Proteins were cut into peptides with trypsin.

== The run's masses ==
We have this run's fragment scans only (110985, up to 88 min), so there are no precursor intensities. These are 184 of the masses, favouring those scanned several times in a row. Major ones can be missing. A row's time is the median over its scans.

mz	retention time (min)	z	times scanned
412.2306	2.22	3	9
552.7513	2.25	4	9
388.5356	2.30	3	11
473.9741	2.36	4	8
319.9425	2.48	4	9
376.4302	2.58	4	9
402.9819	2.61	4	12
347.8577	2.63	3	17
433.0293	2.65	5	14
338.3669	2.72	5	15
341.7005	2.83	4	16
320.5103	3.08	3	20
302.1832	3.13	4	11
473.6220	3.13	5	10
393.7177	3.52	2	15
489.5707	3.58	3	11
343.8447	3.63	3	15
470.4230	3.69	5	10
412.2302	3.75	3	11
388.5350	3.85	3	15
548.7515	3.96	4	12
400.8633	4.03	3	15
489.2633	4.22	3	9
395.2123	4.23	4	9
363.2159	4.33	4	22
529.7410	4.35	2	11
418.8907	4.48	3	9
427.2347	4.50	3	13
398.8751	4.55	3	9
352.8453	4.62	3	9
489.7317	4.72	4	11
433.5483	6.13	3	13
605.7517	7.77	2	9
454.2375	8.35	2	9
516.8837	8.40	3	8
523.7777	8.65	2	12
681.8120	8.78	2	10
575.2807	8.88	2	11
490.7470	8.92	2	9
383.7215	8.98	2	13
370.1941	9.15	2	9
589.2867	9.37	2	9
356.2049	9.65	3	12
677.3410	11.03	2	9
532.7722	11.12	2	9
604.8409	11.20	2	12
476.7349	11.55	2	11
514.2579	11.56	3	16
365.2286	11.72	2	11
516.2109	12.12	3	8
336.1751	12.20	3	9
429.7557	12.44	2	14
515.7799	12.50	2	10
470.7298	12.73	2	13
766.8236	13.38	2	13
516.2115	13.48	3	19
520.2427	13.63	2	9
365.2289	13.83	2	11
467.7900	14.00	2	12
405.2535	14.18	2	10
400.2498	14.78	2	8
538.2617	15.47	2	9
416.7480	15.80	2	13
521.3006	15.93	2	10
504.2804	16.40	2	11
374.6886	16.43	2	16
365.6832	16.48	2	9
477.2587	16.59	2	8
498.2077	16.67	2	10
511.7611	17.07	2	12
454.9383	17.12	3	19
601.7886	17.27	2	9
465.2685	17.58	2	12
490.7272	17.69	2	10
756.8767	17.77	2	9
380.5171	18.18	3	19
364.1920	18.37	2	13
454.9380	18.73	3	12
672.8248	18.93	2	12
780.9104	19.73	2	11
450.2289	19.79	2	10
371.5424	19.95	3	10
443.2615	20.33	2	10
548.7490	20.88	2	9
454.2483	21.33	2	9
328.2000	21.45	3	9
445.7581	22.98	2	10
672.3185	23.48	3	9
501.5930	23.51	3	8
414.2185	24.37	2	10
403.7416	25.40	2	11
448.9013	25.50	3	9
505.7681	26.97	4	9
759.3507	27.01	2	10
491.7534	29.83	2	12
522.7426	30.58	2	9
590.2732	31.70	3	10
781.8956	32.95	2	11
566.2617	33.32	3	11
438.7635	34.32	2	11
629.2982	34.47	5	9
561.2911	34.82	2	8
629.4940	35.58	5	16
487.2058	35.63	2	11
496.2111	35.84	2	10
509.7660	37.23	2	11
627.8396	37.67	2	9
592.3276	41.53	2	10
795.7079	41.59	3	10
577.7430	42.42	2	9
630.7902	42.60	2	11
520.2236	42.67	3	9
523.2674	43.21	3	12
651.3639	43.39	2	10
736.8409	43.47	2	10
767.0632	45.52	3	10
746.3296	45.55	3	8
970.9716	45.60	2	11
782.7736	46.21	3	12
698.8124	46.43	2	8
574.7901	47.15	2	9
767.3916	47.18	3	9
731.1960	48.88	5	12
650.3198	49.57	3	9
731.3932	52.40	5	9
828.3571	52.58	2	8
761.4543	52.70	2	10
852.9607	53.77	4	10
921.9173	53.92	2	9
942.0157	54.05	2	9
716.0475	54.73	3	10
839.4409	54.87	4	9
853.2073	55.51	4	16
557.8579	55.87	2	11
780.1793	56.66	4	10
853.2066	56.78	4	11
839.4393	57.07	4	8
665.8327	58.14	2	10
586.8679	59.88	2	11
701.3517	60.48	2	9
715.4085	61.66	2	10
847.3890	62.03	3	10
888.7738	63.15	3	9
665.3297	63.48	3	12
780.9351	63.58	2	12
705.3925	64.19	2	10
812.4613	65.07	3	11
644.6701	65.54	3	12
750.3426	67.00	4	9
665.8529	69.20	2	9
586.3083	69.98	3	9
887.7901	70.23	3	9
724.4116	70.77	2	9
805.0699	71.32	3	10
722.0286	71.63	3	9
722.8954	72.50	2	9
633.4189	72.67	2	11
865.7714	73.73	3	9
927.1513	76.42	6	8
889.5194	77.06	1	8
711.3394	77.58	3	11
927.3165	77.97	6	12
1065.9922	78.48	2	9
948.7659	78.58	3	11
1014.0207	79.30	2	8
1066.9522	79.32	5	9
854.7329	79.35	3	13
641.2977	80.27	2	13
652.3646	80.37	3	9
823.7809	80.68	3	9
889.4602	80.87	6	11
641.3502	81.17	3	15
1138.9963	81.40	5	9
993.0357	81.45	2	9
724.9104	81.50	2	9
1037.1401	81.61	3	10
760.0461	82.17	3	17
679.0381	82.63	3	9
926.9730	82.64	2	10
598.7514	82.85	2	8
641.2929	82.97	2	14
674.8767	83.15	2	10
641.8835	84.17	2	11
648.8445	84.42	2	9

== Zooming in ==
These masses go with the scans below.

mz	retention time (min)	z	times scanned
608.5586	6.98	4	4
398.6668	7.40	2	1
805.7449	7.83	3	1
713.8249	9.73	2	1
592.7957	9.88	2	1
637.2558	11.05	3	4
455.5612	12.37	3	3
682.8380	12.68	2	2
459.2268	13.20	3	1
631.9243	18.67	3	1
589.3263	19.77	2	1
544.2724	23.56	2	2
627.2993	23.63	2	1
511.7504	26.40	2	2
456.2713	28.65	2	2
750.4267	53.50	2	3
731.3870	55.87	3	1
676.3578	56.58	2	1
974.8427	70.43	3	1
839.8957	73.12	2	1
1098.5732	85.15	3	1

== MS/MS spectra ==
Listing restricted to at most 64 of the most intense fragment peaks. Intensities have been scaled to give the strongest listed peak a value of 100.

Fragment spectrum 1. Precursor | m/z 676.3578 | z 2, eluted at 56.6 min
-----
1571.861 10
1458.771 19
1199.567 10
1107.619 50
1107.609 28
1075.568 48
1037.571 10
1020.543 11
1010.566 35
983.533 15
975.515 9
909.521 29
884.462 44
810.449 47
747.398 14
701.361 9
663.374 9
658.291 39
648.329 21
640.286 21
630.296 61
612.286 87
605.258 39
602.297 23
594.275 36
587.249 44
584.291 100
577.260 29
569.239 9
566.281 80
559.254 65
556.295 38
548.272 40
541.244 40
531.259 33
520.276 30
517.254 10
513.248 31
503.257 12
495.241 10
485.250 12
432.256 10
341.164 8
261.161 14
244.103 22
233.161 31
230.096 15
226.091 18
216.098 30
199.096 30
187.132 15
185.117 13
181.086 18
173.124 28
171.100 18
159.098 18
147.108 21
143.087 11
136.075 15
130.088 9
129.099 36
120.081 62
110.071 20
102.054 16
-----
Fragment matches: immonium F = 120.081, y9+ = 1107.619, y6+ = 810.449, y8+ = 1010.566, a2+ = 216.098, y7+ = 909.521, immonium E = 102.054, y1-NH3+ = 130.088
Match: NEPTVFQQLFK as its M+1 isotope
ID confidence: 95%

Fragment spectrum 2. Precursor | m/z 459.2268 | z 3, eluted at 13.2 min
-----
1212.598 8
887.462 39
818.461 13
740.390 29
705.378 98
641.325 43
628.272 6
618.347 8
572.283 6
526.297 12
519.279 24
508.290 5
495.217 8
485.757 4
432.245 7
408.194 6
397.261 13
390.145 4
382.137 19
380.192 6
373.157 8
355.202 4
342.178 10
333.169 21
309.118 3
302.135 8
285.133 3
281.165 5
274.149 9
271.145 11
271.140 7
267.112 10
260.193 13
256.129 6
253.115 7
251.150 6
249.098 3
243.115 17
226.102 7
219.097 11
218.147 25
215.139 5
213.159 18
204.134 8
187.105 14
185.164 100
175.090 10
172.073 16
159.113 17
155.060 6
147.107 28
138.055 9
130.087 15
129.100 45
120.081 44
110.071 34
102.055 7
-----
Fragment matches: a2+ = 129.100, immonium F = 120.081, y5+ = 641.325, y7+ = 887.462, immonium H = 110.071, y6+ = 740.390, internal DEH = 382.137, y1-NH3+ = 130.087, y2+ = 260.193, y3+ = 397.261, y4+ = 526.297, b4+ = 342.178, y11-CH4SO+ = 1212.598, internal DEHL = 495.217, immonium E = 102.055, b3+ = 271.140, b6-CH4SO+ = 572.283, internal EHL = 380.192, y4-H2O+ = 508.290, internal GNAM[Oxidation] = 390.145
Match: VGNAM[Oxidation]FVDEHLK
ID confidence: 99%

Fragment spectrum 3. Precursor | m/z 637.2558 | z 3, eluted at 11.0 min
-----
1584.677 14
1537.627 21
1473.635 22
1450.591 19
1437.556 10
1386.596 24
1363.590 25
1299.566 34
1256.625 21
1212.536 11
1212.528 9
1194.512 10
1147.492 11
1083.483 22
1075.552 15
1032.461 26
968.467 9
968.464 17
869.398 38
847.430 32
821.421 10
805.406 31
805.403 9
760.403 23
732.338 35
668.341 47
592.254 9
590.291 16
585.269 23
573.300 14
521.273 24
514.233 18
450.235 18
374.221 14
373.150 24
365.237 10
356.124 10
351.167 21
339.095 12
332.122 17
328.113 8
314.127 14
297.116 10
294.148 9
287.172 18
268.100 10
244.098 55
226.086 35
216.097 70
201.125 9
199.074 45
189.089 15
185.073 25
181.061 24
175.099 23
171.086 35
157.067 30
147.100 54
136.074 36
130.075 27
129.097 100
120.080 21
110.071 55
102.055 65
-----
Fragment matches: a2+ = 216.097, immonium E = 102.055, immonium H = 110.071, y6-CH4SO+ = 668.341, y7+ = 869.398, immonium Y = 136.074, y6+ = 732.338, y11-CH4SO+ = 1299.566, y8+ = 1032.461, y12-CH4SO+ = 1386.596, y5-CH4SO+ = 521.273, y5+ = 585.269, y9-CH4SO+ = 1083.483, y13-CH4SO+ = 1473.635, y13+ = 1537.627, y3+ = 351.167, immonium F = 120.080, y12+ = 1450.591, y4-CH4SO+ = 450.235, y3-CH4SO+ = 287.172, y4+ = 514.233, y8-CH4SO+ = 968.464, y10-CH4SO+ = 1212.536, y9+ = 1147.492, y7-CH4SO+ = 805.403, y2+ = 294.148
Match: NEESSSEDYHFAYGM[Oxidation]K
ID confidence: 99%

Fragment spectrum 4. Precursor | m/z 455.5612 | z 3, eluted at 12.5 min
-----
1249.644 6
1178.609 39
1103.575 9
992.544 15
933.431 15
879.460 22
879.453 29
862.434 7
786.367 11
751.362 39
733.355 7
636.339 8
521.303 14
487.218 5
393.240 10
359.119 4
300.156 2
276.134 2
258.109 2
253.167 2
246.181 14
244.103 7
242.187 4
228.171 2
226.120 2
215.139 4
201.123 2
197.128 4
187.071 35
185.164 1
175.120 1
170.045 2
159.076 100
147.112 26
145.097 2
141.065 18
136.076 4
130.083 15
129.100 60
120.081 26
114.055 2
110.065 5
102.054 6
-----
Fragment matches: a2+ = 159.076, y11+ = 1178.609, y7+ = 751.362, b2+ = 187.071, y1+ = 147.112, immonium F = 120.081, y8+ = 879.460, y9+ = 992.544, y5+ = 521.303, y2+ = 246.181, y10-H2O+ = 1103.575, y6+ = 636.339, y8-NH3+ = 862.434, y7-H2O+ = 733.355, y12+ = 1249.644, immonium E = 102.054, internal DDGA = 359.119, y3++ = 197.128, internal IK = 242.187, internal GAF = 276.134, internal GEI = 300.156, y2-H2O+ = 228.171, internal AGE = 258.109
Match: DAGEIKDDGAFVK
ID confidence: 99%

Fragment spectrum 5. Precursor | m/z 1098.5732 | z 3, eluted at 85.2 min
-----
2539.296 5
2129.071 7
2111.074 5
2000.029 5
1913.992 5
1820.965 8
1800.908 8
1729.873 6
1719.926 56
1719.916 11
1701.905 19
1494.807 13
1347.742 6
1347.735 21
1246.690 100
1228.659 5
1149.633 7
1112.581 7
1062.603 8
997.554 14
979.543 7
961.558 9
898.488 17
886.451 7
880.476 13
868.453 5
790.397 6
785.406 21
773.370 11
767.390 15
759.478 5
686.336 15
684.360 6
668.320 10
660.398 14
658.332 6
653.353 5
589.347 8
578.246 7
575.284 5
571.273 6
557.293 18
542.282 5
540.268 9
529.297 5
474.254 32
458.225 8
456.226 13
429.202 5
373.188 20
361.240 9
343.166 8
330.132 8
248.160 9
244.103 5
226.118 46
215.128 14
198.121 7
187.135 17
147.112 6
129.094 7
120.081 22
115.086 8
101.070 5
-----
Fragment matches: y12+ = 1246.690, internal PQ = 226.118, immonium F = 120.081, y13+ = 1347.735, b7+ = 785.406, internal PQF = 373.188, y16-H2O+ = 1701.905, b5+ = 557.293, b8+ = 898.488, b7-H2O+ = 767.390, b6+ = 686.336, y6+ = 660.398, b9+ = 997.554, y14+ = 1494.807, b8-H2O+ = 880.476, y16+ = 1719.916, b6-H2O+ = 668.320, y9+ = 961.558, b5-NH3+ = 540.268, y2+ = 248.160, y3+ = 361.240, y17+ = 1820.965, internal DVD = 330.132, b4+ = 458.225, y10+ = 1062.603, b10+ = 1112.581, b9-H2O+ = 979.543, y11+ = 1149.633, y1+ = 147.112, immonium Q = 101.070, a5+ = 529.297
Match: TLENVEVLVDVDFTPQFTPSTTTVADILTK
ID confidence: 99%

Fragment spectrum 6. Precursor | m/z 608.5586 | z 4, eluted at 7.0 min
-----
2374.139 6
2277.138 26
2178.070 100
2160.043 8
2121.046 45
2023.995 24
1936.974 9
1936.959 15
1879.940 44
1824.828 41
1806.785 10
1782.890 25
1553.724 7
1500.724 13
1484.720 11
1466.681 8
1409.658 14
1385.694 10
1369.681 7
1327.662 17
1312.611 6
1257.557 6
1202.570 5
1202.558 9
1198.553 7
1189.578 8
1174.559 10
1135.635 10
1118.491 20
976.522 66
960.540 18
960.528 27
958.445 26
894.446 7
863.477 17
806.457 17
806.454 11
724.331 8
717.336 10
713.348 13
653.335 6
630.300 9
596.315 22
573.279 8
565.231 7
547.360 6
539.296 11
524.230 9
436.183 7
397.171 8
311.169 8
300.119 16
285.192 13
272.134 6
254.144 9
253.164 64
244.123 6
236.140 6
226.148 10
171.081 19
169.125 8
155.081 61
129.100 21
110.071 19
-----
Fragment matches: y24+ = 2178.070, y10+ = 976.522, b2+ = 155.081, y23+ = 2121.046, y20+ = 1879.940, y25+ = 2277.138, y19+ = 1782.890, y22+ = 2023.995, y6+ = 596.315, immonium H = 110.071, y9+ = 863.477, y21+ = 1936.959, y16+ = 1500.724, y5+ = 539.296, y8+ = 806.454, y15+ = 1385.694, b25+ = 2160.043, b4+ = 311.169, b3-H2O+ = 236.140
Match: GPVGPSGPPGKDGASGHP[Oxidation]GPIGPP[Oxidation]GPR
ID confidence: 55%
Runners-up: GPVGPSGPP[Oxidation]GKDGASGHPGPIGPP[Oxidation]GPR, 10%
Localization is not certain.

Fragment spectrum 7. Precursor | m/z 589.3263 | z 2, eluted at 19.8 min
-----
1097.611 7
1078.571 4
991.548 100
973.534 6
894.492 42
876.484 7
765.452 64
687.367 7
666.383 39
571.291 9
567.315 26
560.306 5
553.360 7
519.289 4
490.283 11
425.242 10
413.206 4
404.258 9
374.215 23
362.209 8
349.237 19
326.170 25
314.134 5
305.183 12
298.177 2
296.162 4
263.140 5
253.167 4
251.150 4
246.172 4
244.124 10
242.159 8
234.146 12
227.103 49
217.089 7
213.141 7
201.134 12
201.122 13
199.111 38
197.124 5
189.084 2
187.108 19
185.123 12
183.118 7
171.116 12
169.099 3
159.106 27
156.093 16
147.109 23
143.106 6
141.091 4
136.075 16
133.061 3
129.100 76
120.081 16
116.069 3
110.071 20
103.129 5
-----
Fragment matches: y9+ = 991.548, y7+ = 765.452, internal PE = 227.103, y8+ = 894.492, y6+ = 666.383, y5+ = 567.315, internal PEV = 326.170, b2+ = 187.108, immonium Y = 136.075, y2+ = 234.146, y3+ = 305.183, internal PEVV = 425.242, internal VVY = 362.209, y8-H2O+ = 876.484, y9-H2O+ = 973.534, internal SPE = 314.134, internal VY = 263.140, y10+ = 1078.571, b4+ = 413.206, b2-H2O+ = 169.099
Match: VSPEVVYVASK
ID confidence: 99%

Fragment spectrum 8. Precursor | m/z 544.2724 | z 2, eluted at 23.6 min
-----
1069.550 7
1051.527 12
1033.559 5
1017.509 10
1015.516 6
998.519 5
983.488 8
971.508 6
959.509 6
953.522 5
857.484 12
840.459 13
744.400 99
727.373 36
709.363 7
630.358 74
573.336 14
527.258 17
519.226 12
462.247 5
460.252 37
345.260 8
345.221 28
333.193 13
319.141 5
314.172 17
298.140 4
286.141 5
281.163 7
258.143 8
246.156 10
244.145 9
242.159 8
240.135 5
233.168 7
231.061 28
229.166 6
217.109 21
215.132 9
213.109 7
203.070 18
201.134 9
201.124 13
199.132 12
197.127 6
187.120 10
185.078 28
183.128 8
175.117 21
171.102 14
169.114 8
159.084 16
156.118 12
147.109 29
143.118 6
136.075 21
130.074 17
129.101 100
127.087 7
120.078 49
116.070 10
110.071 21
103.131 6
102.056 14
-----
Fragment matches: y7+ = 744.400, y6+ = 630.358, y4+ = 460.252, y7-NH3+ = 727.373, y3+ = 345.221, b2+ = 231.061, y1+ = 175.117, y5+ = 573.336, y8-NH3+ = 840.459, y8+ = 857.484, y2+ = 246.156, internal GLD = 286.141
Match: DDLNGLDVAR
ID confidence: 99%

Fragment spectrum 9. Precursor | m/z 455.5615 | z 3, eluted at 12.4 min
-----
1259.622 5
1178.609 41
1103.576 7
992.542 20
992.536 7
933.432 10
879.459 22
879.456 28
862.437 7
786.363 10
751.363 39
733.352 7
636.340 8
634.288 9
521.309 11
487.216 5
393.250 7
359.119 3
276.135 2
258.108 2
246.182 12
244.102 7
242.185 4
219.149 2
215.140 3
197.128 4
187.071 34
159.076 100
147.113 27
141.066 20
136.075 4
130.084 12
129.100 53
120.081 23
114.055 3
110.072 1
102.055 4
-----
Same precursor as scan 4 and at about the same time. Shared peaks include scan 4's y2+, y3++, y5+, y6+, y7+, y8+, y9+ and y11+.
Fragment matches: a2+ = 159.076, y11+ = 1178.609, y7+ = 751.363, b2+ = 187.071, y8+ = 879.456, y1+ = 147.113, immonium F = 120.081, y9+ = 992.542, y2+ = 246.182, y5+ = 521.309, y6+ = 636.340, y3+ = 393.250, y7-H2O+ = 733.352, y8-NH3+ = 862.437, y10-H2O+ = 1103.576, internal IK = 242.185, immonium E = 102.055, y3++ = 197.128, internal DDGA = 359.119, internal GAF = 276.135, internal AGE = 258.108
Match: DAGEIKDDGAFVK
ID confidence: 99%

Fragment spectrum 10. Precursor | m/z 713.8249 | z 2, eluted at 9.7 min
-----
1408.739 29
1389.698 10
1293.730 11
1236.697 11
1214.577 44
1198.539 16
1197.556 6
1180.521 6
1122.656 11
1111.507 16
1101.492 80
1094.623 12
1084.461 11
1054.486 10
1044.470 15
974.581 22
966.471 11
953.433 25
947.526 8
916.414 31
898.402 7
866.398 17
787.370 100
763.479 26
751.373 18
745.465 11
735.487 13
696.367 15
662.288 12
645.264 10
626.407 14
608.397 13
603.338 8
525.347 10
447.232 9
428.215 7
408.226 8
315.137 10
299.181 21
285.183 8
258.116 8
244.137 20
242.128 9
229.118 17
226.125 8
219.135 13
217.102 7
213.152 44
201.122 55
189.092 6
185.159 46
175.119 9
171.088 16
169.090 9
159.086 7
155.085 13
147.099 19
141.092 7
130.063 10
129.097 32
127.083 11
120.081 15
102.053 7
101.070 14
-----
Fragment matches: a2+ = 201.122, y9+ = 953.433, y7+ = 751.373, y8+ = 866.398, b2+ = 229.118, y12+ = 1198.539, y11+ = 1111.507, immonium F = 120.081, y10+ = 1054.486, y3+ = 408.226, y12-H2O+ = 1180.521
Match: DLSGTSDGNTANFK
ID confidence: 98%

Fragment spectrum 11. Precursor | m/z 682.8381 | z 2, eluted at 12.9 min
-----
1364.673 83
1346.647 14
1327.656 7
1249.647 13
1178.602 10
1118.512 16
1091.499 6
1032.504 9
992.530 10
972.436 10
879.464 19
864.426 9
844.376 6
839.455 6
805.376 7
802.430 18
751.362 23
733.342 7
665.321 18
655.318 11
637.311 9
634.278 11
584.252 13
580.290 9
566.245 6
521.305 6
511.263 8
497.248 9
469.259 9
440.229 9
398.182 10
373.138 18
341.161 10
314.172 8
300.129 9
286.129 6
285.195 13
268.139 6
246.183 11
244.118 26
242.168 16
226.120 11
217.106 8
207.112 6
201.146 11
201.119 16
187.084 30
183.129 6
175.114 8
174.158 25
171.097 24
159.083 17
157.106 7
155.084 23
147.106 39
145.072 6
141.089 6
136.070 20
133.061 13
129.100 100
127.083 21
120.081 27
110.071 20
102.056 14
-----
The same neutral mass as scan 4, at another charge and at about the same time. Shared peaks include scan 4's y2+, y5+, y7+, y8+, y9+, y11+ and y12+.
Fragment matches: p+ = 1364.673, immonium F = 120.081, y7+ = 751.362, y8+ = 879.464, b4+ = 373.138, immonium E = 102.056, y12+ = 1249.647, y2+ = 246.183, y9+ = 992.530, y11+ = 1178.602, b10+ = 972.436, y8++ = 440.229, y7-H2O+ = 733.342, y5+ = 521.305, b8+ = 844.376
Match: DAGEIKDDGAFVK
ID confidence: 99%

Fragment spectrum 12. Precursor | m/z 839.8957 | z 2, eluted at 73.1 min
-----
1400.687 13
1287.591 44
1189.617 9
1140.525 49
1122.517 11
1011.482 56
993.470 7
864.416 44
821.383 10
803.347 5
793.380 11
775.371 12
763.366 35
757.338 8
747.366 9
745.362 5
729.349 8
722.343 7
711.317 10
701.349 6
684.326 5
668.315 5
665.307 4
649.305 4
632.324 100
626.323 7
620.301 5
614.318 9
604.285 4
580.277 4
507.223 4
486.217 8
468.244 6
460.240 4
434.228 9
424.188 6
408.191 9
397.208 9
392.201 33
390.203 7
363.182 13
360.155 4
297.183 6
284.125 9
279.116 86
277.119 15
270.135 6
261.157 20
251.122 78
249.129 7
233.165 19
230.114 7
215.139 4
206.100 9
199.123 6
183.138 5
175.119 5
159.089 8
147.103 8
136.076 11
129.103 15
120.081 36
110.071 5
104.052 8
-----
Fragment matches: y6+ = 632.324, b2+ = 279.116, a2+ = 251.122, y9+ = 1011.482, y10+ = 1140.525, y11+ = 1287.591, y8+ = 864.416, immonium F = 120.081, y7+ = 763.366, b3+ = 392.201, y1-H2O+ = 129.103, internal FE = 277.119, y12+ = 1400.687, y10-H2O+ = 1122.517, y6-H2O+ = 614.318, y4+ = 434.228, immonium M = 104.052, internal PTASE = 486.217, internal LFE = 390.203, y9-H2O+ = 993.470, internal FEF = 424.188, y7-H2O+ = 745.362, b5+ = 668.315
Match: MFLFEFTMPTASEK
ID confidence: 99%

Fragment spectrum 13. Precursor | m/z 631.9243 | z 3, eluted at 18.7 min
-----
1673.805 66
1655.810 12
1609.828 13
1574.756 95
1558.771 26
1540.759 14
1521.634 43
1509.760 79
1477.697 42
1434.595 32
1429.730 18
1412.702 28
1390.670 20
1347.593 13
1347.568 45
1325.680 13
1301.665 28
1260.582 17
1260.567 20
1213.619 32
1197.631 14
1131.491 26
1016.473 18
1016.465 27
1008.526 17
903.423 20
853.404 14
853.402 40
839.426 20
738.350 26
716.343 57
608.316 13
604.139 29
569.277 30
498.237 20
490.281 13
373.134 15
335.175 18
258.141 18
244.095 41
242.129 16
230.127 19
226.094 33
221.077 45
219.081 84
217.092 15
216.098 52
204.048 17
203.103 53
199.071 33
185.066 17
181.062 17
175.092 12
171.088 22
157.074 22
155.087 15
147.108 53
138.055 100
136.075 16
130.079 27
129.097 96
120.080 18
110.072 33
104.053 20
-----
Compared with scan 3, the neutral mass is about 15.99 Da lighter. Shifted by that mass: that scan's y3+ to 335.175, y4+ to 498.237, y5+ to 569.277, y6+ to 716.343, y7+ to 853.402.
Fragment matches: y6+ = 716.343, a2+ = 216.098, y11+ = 1347.568, y13+ = 1521.634, b2+ = 244.095, y7+ = 853.402, immonium H = 110.072, y12+ = 1434.595, y5+ = 569.277, y8+ = 1016.465, y9+ = 1131.491, immonium M = 104.053, y4+ = 498.237, immonium F = 120.080, y3+ = 335.175, immonium Y = 136.075, b3+ = 373.134
Match: NEESSSEDYHFAYGMK
ID confidence: 99%

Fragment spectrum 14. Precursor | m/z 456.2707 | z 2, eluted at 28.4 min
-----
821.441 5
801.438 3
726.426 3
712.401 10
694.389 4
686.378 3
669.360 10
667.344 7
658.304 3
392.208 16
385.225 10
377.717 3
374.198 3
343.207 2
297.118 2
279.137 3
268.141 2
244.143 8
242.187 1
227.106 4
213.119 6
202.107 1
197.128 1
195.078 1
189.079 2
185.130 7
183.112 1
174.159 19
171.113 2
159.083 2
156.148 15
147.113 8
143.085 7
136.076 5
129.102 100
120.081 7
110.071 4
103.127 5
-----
Fragment matches: none made
Match: unknown

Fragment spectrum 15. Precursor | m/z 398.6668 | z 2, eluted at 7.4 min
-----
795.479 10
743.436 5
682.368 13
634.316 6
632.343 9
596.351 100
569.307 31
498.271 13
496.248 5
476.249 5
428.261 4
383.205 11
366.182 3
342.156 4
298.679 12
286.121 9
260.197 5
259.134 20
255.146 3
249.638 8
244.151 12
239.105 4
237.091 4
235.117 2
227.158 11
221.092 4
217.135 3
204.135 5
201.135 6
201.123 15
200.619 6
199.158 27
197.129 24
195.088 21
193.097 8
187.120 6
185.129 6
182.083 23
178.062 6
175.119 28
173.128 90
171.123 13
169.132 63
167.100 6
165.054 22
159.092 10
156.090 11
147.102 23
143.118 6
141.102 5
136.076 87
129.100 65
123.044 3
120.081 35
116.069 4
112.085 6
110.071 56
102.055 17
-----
Fragment matches: none made
Match: unknown

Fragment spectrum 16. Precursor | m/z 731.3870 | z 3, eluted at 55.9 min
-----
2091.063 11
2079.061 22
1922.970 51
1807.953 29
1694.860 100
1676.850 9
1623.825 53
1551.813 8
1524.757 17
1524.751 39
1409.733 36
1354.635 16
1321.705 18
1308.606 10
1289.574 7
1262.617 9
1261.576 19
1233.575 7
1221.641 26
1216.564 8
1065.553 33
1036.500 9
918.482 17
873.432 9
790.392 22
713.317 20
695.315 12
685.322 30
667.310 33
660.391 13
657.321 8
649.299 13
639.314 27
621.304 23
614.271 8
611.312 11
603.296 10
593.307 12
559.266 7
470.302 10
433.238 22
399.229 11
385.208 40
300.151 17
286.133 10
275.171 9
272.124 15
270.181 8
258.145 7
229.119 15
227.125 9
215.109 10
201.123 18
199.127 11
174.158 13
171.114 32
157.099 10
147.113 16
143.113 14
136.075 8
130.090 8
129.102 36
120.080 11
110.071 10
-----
Fragment matches: y16+ = 1694.860, y15+ = 1623.825, y18+ = 1922.970, b4+ = 385.208, y1-H2O+ = 129.102, y13+ = 1409.733, y9+ = 1065.553, b2+ = 171.114, y17+ = 1807.953, y11+ = 1221.641, y20+ = 2079.061, y4+ = 433.238, y7+ = 790.392, internal DI-CO = 201.123, y8+ = 918.482, y14+ = 1524.757, y1+ = 147.113, internal GVD = 272.124, internal DI = 229.119, immonium F = 120.080, internal GV = 157.099, y2+ = 275.171, y16-H2O+ = 1676.850, b3+ = 270.181, y2-NH3+ = 258.145
Match: LGVDIAVDSTGVFKELDSAQK
ID confidence: 99%

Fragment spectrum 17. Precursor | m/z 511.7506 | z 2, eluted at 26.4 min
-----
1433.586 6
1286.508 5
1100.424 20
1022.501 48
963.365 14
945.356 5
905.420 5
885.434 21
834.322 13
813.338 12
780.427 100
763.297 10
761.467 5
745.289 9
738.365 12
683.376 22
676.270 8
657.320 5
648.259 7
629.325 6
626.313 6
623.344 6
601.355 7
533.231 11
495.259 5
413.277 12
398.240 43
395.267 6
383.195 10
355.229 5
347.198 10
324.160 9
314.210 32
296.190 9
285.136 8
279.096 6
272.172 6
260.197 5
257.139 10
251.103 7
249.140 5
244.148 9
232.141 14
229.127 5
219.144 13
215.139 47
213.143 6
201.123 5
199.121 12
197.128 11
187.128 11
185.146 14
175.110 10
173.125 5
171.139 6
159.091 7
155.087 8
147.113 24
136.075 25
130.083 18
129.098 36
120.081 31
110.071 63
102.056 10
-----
Fragment matches: immonium H = 110.071, immonium F = 120.081, y1+ = 147.113, y7+ = 885.434, y6+ = 738.365, a2+ = 257.139, immonium E = 102.056, b6+ = 763.297, b6-H2O+ = 745.289, b2+ = 285.136, b5+ = 676.270, y5+ = 623.344, y2+ = 260.197
Match: HFDFESLK
ID confidence: 95%
Runners-up: HFDFDTLK, 5%
More than one peptide fits the precursor and some of the fragments.

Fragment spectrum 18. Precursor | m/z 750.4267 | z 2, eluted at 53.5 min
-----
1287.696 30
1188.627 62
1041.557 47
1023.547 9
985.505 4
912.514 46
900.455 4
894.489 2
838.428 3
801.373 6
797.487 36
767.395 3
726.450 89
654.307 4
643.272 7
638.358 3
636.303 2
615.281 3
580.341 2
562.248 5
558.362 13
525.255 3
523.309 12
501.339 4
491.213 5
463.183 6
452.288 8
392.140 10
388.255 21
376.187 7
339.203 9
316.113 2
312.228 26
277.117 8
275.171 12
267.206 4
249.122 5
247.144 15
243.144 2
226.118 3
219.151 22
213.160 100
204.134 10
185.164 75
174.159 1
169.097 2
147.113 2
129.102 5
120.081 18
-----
Fragment matches: b2+ = 213.160, y8+ = 726.450, a2+ = 185.164, y12+ = 1188.627, y11+ = 1041.557, y10+ = 912.514, y9+ = 797.487, y13+ = 1287.696, b3+ = 312.228, internal VF-CO = 219.151, y4+ = 388.255, immonium F = 120.081, internal VF = 247.144, y6+ = 558.362, y3+ = 275.171, y2+ = 204.134, y11-H2O+ = 1023.547, internal PAGI = 339.203, internal PAGIL = 452.288, internal FE = 277.117, internal VFE = 376.187, internal FEDA = 463.183, y1-H2O+ = 129.102, internal VFED = 491.213, internal FE-CO = 249.122, y5+ = 501.339, internal PAG = 226.118, y1+ = 147.113, internal AP = 169.097, internal EDA = 316.113
Match: VIVFEDAPAGILAGK
ID confidence: 99%

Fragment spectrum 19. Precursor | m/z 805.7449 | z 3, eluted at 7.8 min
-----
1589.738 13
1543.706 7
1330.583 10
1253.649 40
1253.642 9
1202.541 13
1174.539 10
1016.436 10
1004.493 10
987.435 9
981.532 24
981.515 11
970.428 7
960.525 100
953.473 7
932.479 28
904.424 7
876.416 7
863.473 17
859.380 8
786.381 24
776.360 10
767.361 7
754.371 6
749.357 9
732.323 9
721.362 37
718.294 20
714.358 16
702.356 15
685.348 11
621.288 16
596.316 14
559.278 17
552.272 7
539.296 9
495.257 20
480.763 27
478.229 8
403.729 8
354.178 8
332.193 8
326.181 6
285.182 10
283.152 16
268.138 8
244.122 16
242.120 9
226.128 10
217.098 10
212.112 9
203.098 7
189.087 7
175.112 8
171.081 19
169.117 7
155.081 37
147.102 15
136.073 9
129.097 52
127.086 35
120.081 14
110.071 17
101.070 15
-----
Fragment matches: y10+ = 960.525, b2+ = 155.081, y24+++ = 721.362, a2+ = 127.086, y20++ = 932.479, y10++ = 480.763, b6+ = 495.257, y9+ = 863.473, immonium H = 110.071, y6+ = 596.316, y15++ = 685.348, y22++ = 1004.493, y5+ = 539.296, y8++ = 403.729, b7+ = 552.272
Match: GPVGPSGPPGKDGASGHPGPIGPP[Oxidation]GPR
ID confidence: 35%

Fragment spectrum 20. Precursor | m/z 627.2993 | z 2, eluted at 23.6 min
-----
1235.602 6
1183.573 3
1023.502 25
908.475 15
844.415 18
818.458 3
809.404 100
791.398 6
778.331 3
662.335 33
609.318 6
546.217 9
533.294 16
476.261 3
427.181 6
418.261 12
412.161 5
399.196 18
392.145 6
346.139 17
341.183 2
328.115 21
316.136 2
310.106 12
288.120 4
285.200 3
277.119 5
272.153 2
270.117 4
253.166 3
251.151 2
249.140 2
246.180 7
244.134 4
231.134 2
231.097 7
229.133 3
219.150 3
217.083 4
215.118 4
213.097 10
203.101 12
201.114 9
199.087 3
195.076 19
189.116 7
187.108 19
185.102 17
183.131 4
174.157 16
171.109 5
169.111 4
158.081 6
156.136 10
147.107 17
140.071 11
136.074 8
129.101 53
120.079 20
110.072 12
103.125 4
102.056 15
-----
Fragment matches: y7+ = 809.404, y1-H2O+ = 129.101, y6+ = 662.335, y9+ = 1023.502, b3-H2O+ = 328.115, immonium F = 120.079, y5+ = 533.294, y8+ = 908.475, a1+ = 102.056, a2+ = 203.101, y4+ = 418.261, y2+ = 246.180, b2+ = 231.097, b4-H2O+ = 427.181, y7-H2O+ = 791.398, internal FED = 392.145, internal FE = 277.119, internal TD = 217.083, internal DAT = 288.120
Match: ETDVFEDATVK
ID confidence: 99%

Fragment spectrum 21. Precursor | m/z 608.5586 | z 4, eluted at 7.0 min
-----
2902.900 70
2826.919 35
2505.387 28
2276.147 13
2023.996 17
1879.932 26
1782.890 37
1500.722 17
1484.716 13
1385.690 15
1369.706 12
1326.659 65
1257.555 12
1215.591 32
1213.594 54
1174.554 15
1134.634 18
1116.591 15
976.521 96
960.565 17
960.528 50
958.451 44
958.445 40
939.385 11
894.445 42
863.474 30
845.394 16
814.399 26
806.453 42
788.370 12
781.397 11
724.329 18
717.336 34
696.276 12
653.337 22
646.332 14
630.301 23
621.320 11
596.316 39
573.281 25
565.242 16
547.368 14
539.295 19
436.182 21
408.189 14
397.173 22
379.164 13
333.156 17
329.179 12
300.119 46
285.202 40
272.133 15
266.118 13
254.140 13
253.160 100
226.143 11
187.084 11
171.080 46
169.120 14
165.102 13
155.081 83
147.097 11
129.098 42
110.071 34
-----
Fragment matches: b2+ = 155.081, y10+ = 960.528, y8+ = 806.453, y6+ = 596.316, y19+ = 1782.890, immonium H = 110.071, y9+ = 863.474, y20+ = 1879.932, b15-H2O++ = 630.301, y5+ = 539.295, y22+ = 2023.996, y21+++ = 646.332, y3++ = 165.102, y16+ = 1484.716, y15+ = 1369.706, y13++ = 621.320
Match: GPVGPSGPP[Oxidation]GKDGASGHPGPIGPP[Oxidation]GPR
ID confidence: 45%
Runners-up: GPVGPSGPPGKDGASGHP[Oxidation]GPIGPP[Oxidation]GPR, 10%
Localization is not certain.

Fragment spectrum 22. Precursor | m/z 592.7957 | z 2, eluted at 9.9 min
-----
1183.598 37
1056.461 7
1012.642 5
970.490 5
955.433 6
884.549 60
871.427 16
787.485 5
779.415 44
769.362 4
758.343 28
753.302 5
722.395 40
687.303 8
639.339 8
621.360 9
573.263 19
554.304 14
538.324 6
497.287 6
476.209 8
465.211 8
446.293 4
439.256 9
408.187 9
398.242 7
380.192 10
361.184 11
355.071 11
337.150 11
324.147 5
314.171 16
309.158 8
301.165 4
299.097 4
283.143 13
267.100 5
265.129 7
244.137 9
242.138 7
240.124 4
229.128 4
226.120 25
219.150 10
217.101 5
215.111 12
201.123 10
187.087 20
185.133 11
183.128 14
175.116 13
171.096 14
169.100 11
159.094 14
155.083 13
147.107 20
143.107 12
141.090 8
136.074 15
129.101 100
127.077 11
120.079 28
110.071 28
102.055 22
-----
Fragment matches: y7+ = 758.343, immonium E = 102.055, y5+ = 573.263, y8+ = 871.427, b3+ = 314.171, y1+ = 175.116, y3+ = 361.184, y6+ = 687.303, y4+ = 476.209, y9+ = 970.490
Match: VDVIANPDGER
ID confidence: 90%

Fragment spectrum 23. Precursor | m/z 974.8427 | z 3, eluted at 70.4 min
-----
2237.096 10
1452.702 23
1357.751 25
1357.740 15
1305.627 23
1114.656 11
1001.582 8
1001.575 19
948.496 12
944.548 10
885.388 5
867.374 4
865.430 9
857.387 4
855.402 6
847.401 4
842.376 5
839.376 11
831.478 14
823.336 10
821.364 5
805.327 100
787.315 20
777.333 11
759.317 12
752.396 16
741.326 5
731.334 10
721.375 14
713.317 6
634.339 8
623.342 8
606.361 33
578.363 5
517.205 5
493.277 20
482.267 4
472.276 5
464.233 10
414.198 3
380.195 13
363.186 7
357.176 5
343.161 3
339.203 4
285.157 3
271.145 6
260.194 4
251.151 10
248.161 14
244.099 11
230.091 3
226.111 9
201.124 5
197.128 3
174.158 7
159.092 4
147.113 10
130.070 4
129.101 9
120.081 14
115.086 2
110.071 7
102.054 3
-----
Fragment matches: b5+ = 606.361, b12+ = 1357.751, y13+ = 1305.627, y14+ = 1452.702, b4+ = 493.277, b9+ = 1001.575, y7+ = 721.375, b7+ = 831.478, y2+ = 248.161, immonium F = 120.081, b3+ = 380.195, y9+ = 948.496, b10+ = 1114.656, y4+ = 464.233, b2+ = 251.151, y1+ = 147.113, b8+ = 944.548, y1-H2O+ = 129.101, y6+ = 634.339, immonium H = 110.071, y3+ = 363.186, a5+ = 578.363, internal INE = 357.176, internal LS = 201.124, internal LPQ = 339.203, internal GINE = 414.198, internal GIN = 285.157, immonium E = 102.054
Match: LHEILPQLGINEIFGDNANLSGITN[Deamidated]TK
ID confidence: 99%

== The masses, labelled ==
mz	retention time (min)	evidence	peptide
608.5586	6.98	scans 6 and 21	GPVGPSGPPGKDGASGHP[Oxidation]GPIGPP[Oxidation]GPR (uncertain)
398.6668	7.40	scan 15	not assigned
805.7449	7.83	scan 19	GPVGPSGPPGKDGASGHPGPIGPP[Oxidation]GPR (only a guess)
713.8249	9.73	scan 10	DLSGTSDGNTANFK
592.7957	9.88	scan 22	VDVIANPDGER
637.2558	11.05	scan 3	NEESSSEDYHFAYGM[Oxidation]K
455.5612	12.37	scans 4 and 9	DAGEIKDDGAFVK
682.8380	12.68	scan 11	DAGEIKDDGAFVK
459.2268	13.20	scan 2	VGNAM[Oxidation]FVDEHLK
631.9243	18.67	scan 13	NEESSSEDYHFAYGMK
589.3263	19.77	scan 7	VSPEVVYVASK
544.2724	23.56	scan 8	DDLNGLDVAR
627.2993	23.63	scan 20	ETDVFEDATVK
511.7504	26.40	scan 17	HFDFESLK
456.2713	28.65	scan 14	not assigned
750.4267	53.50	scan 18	VIVFEDAPAGILAGK
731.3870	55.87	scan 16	LGVDIAVDSTGVFKELDSAQK
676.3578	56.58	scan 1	NEPTVFQQLFK as its M+1 isotope
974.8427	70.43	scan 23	LHEILPQLGINEIFGDNANLSGITN[Deamidated]TK
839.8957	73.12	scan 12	MFLFEFTMPTASEK
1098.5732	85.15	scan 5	TLENVEVLVDVDFTPQFTPSTTTVADILTK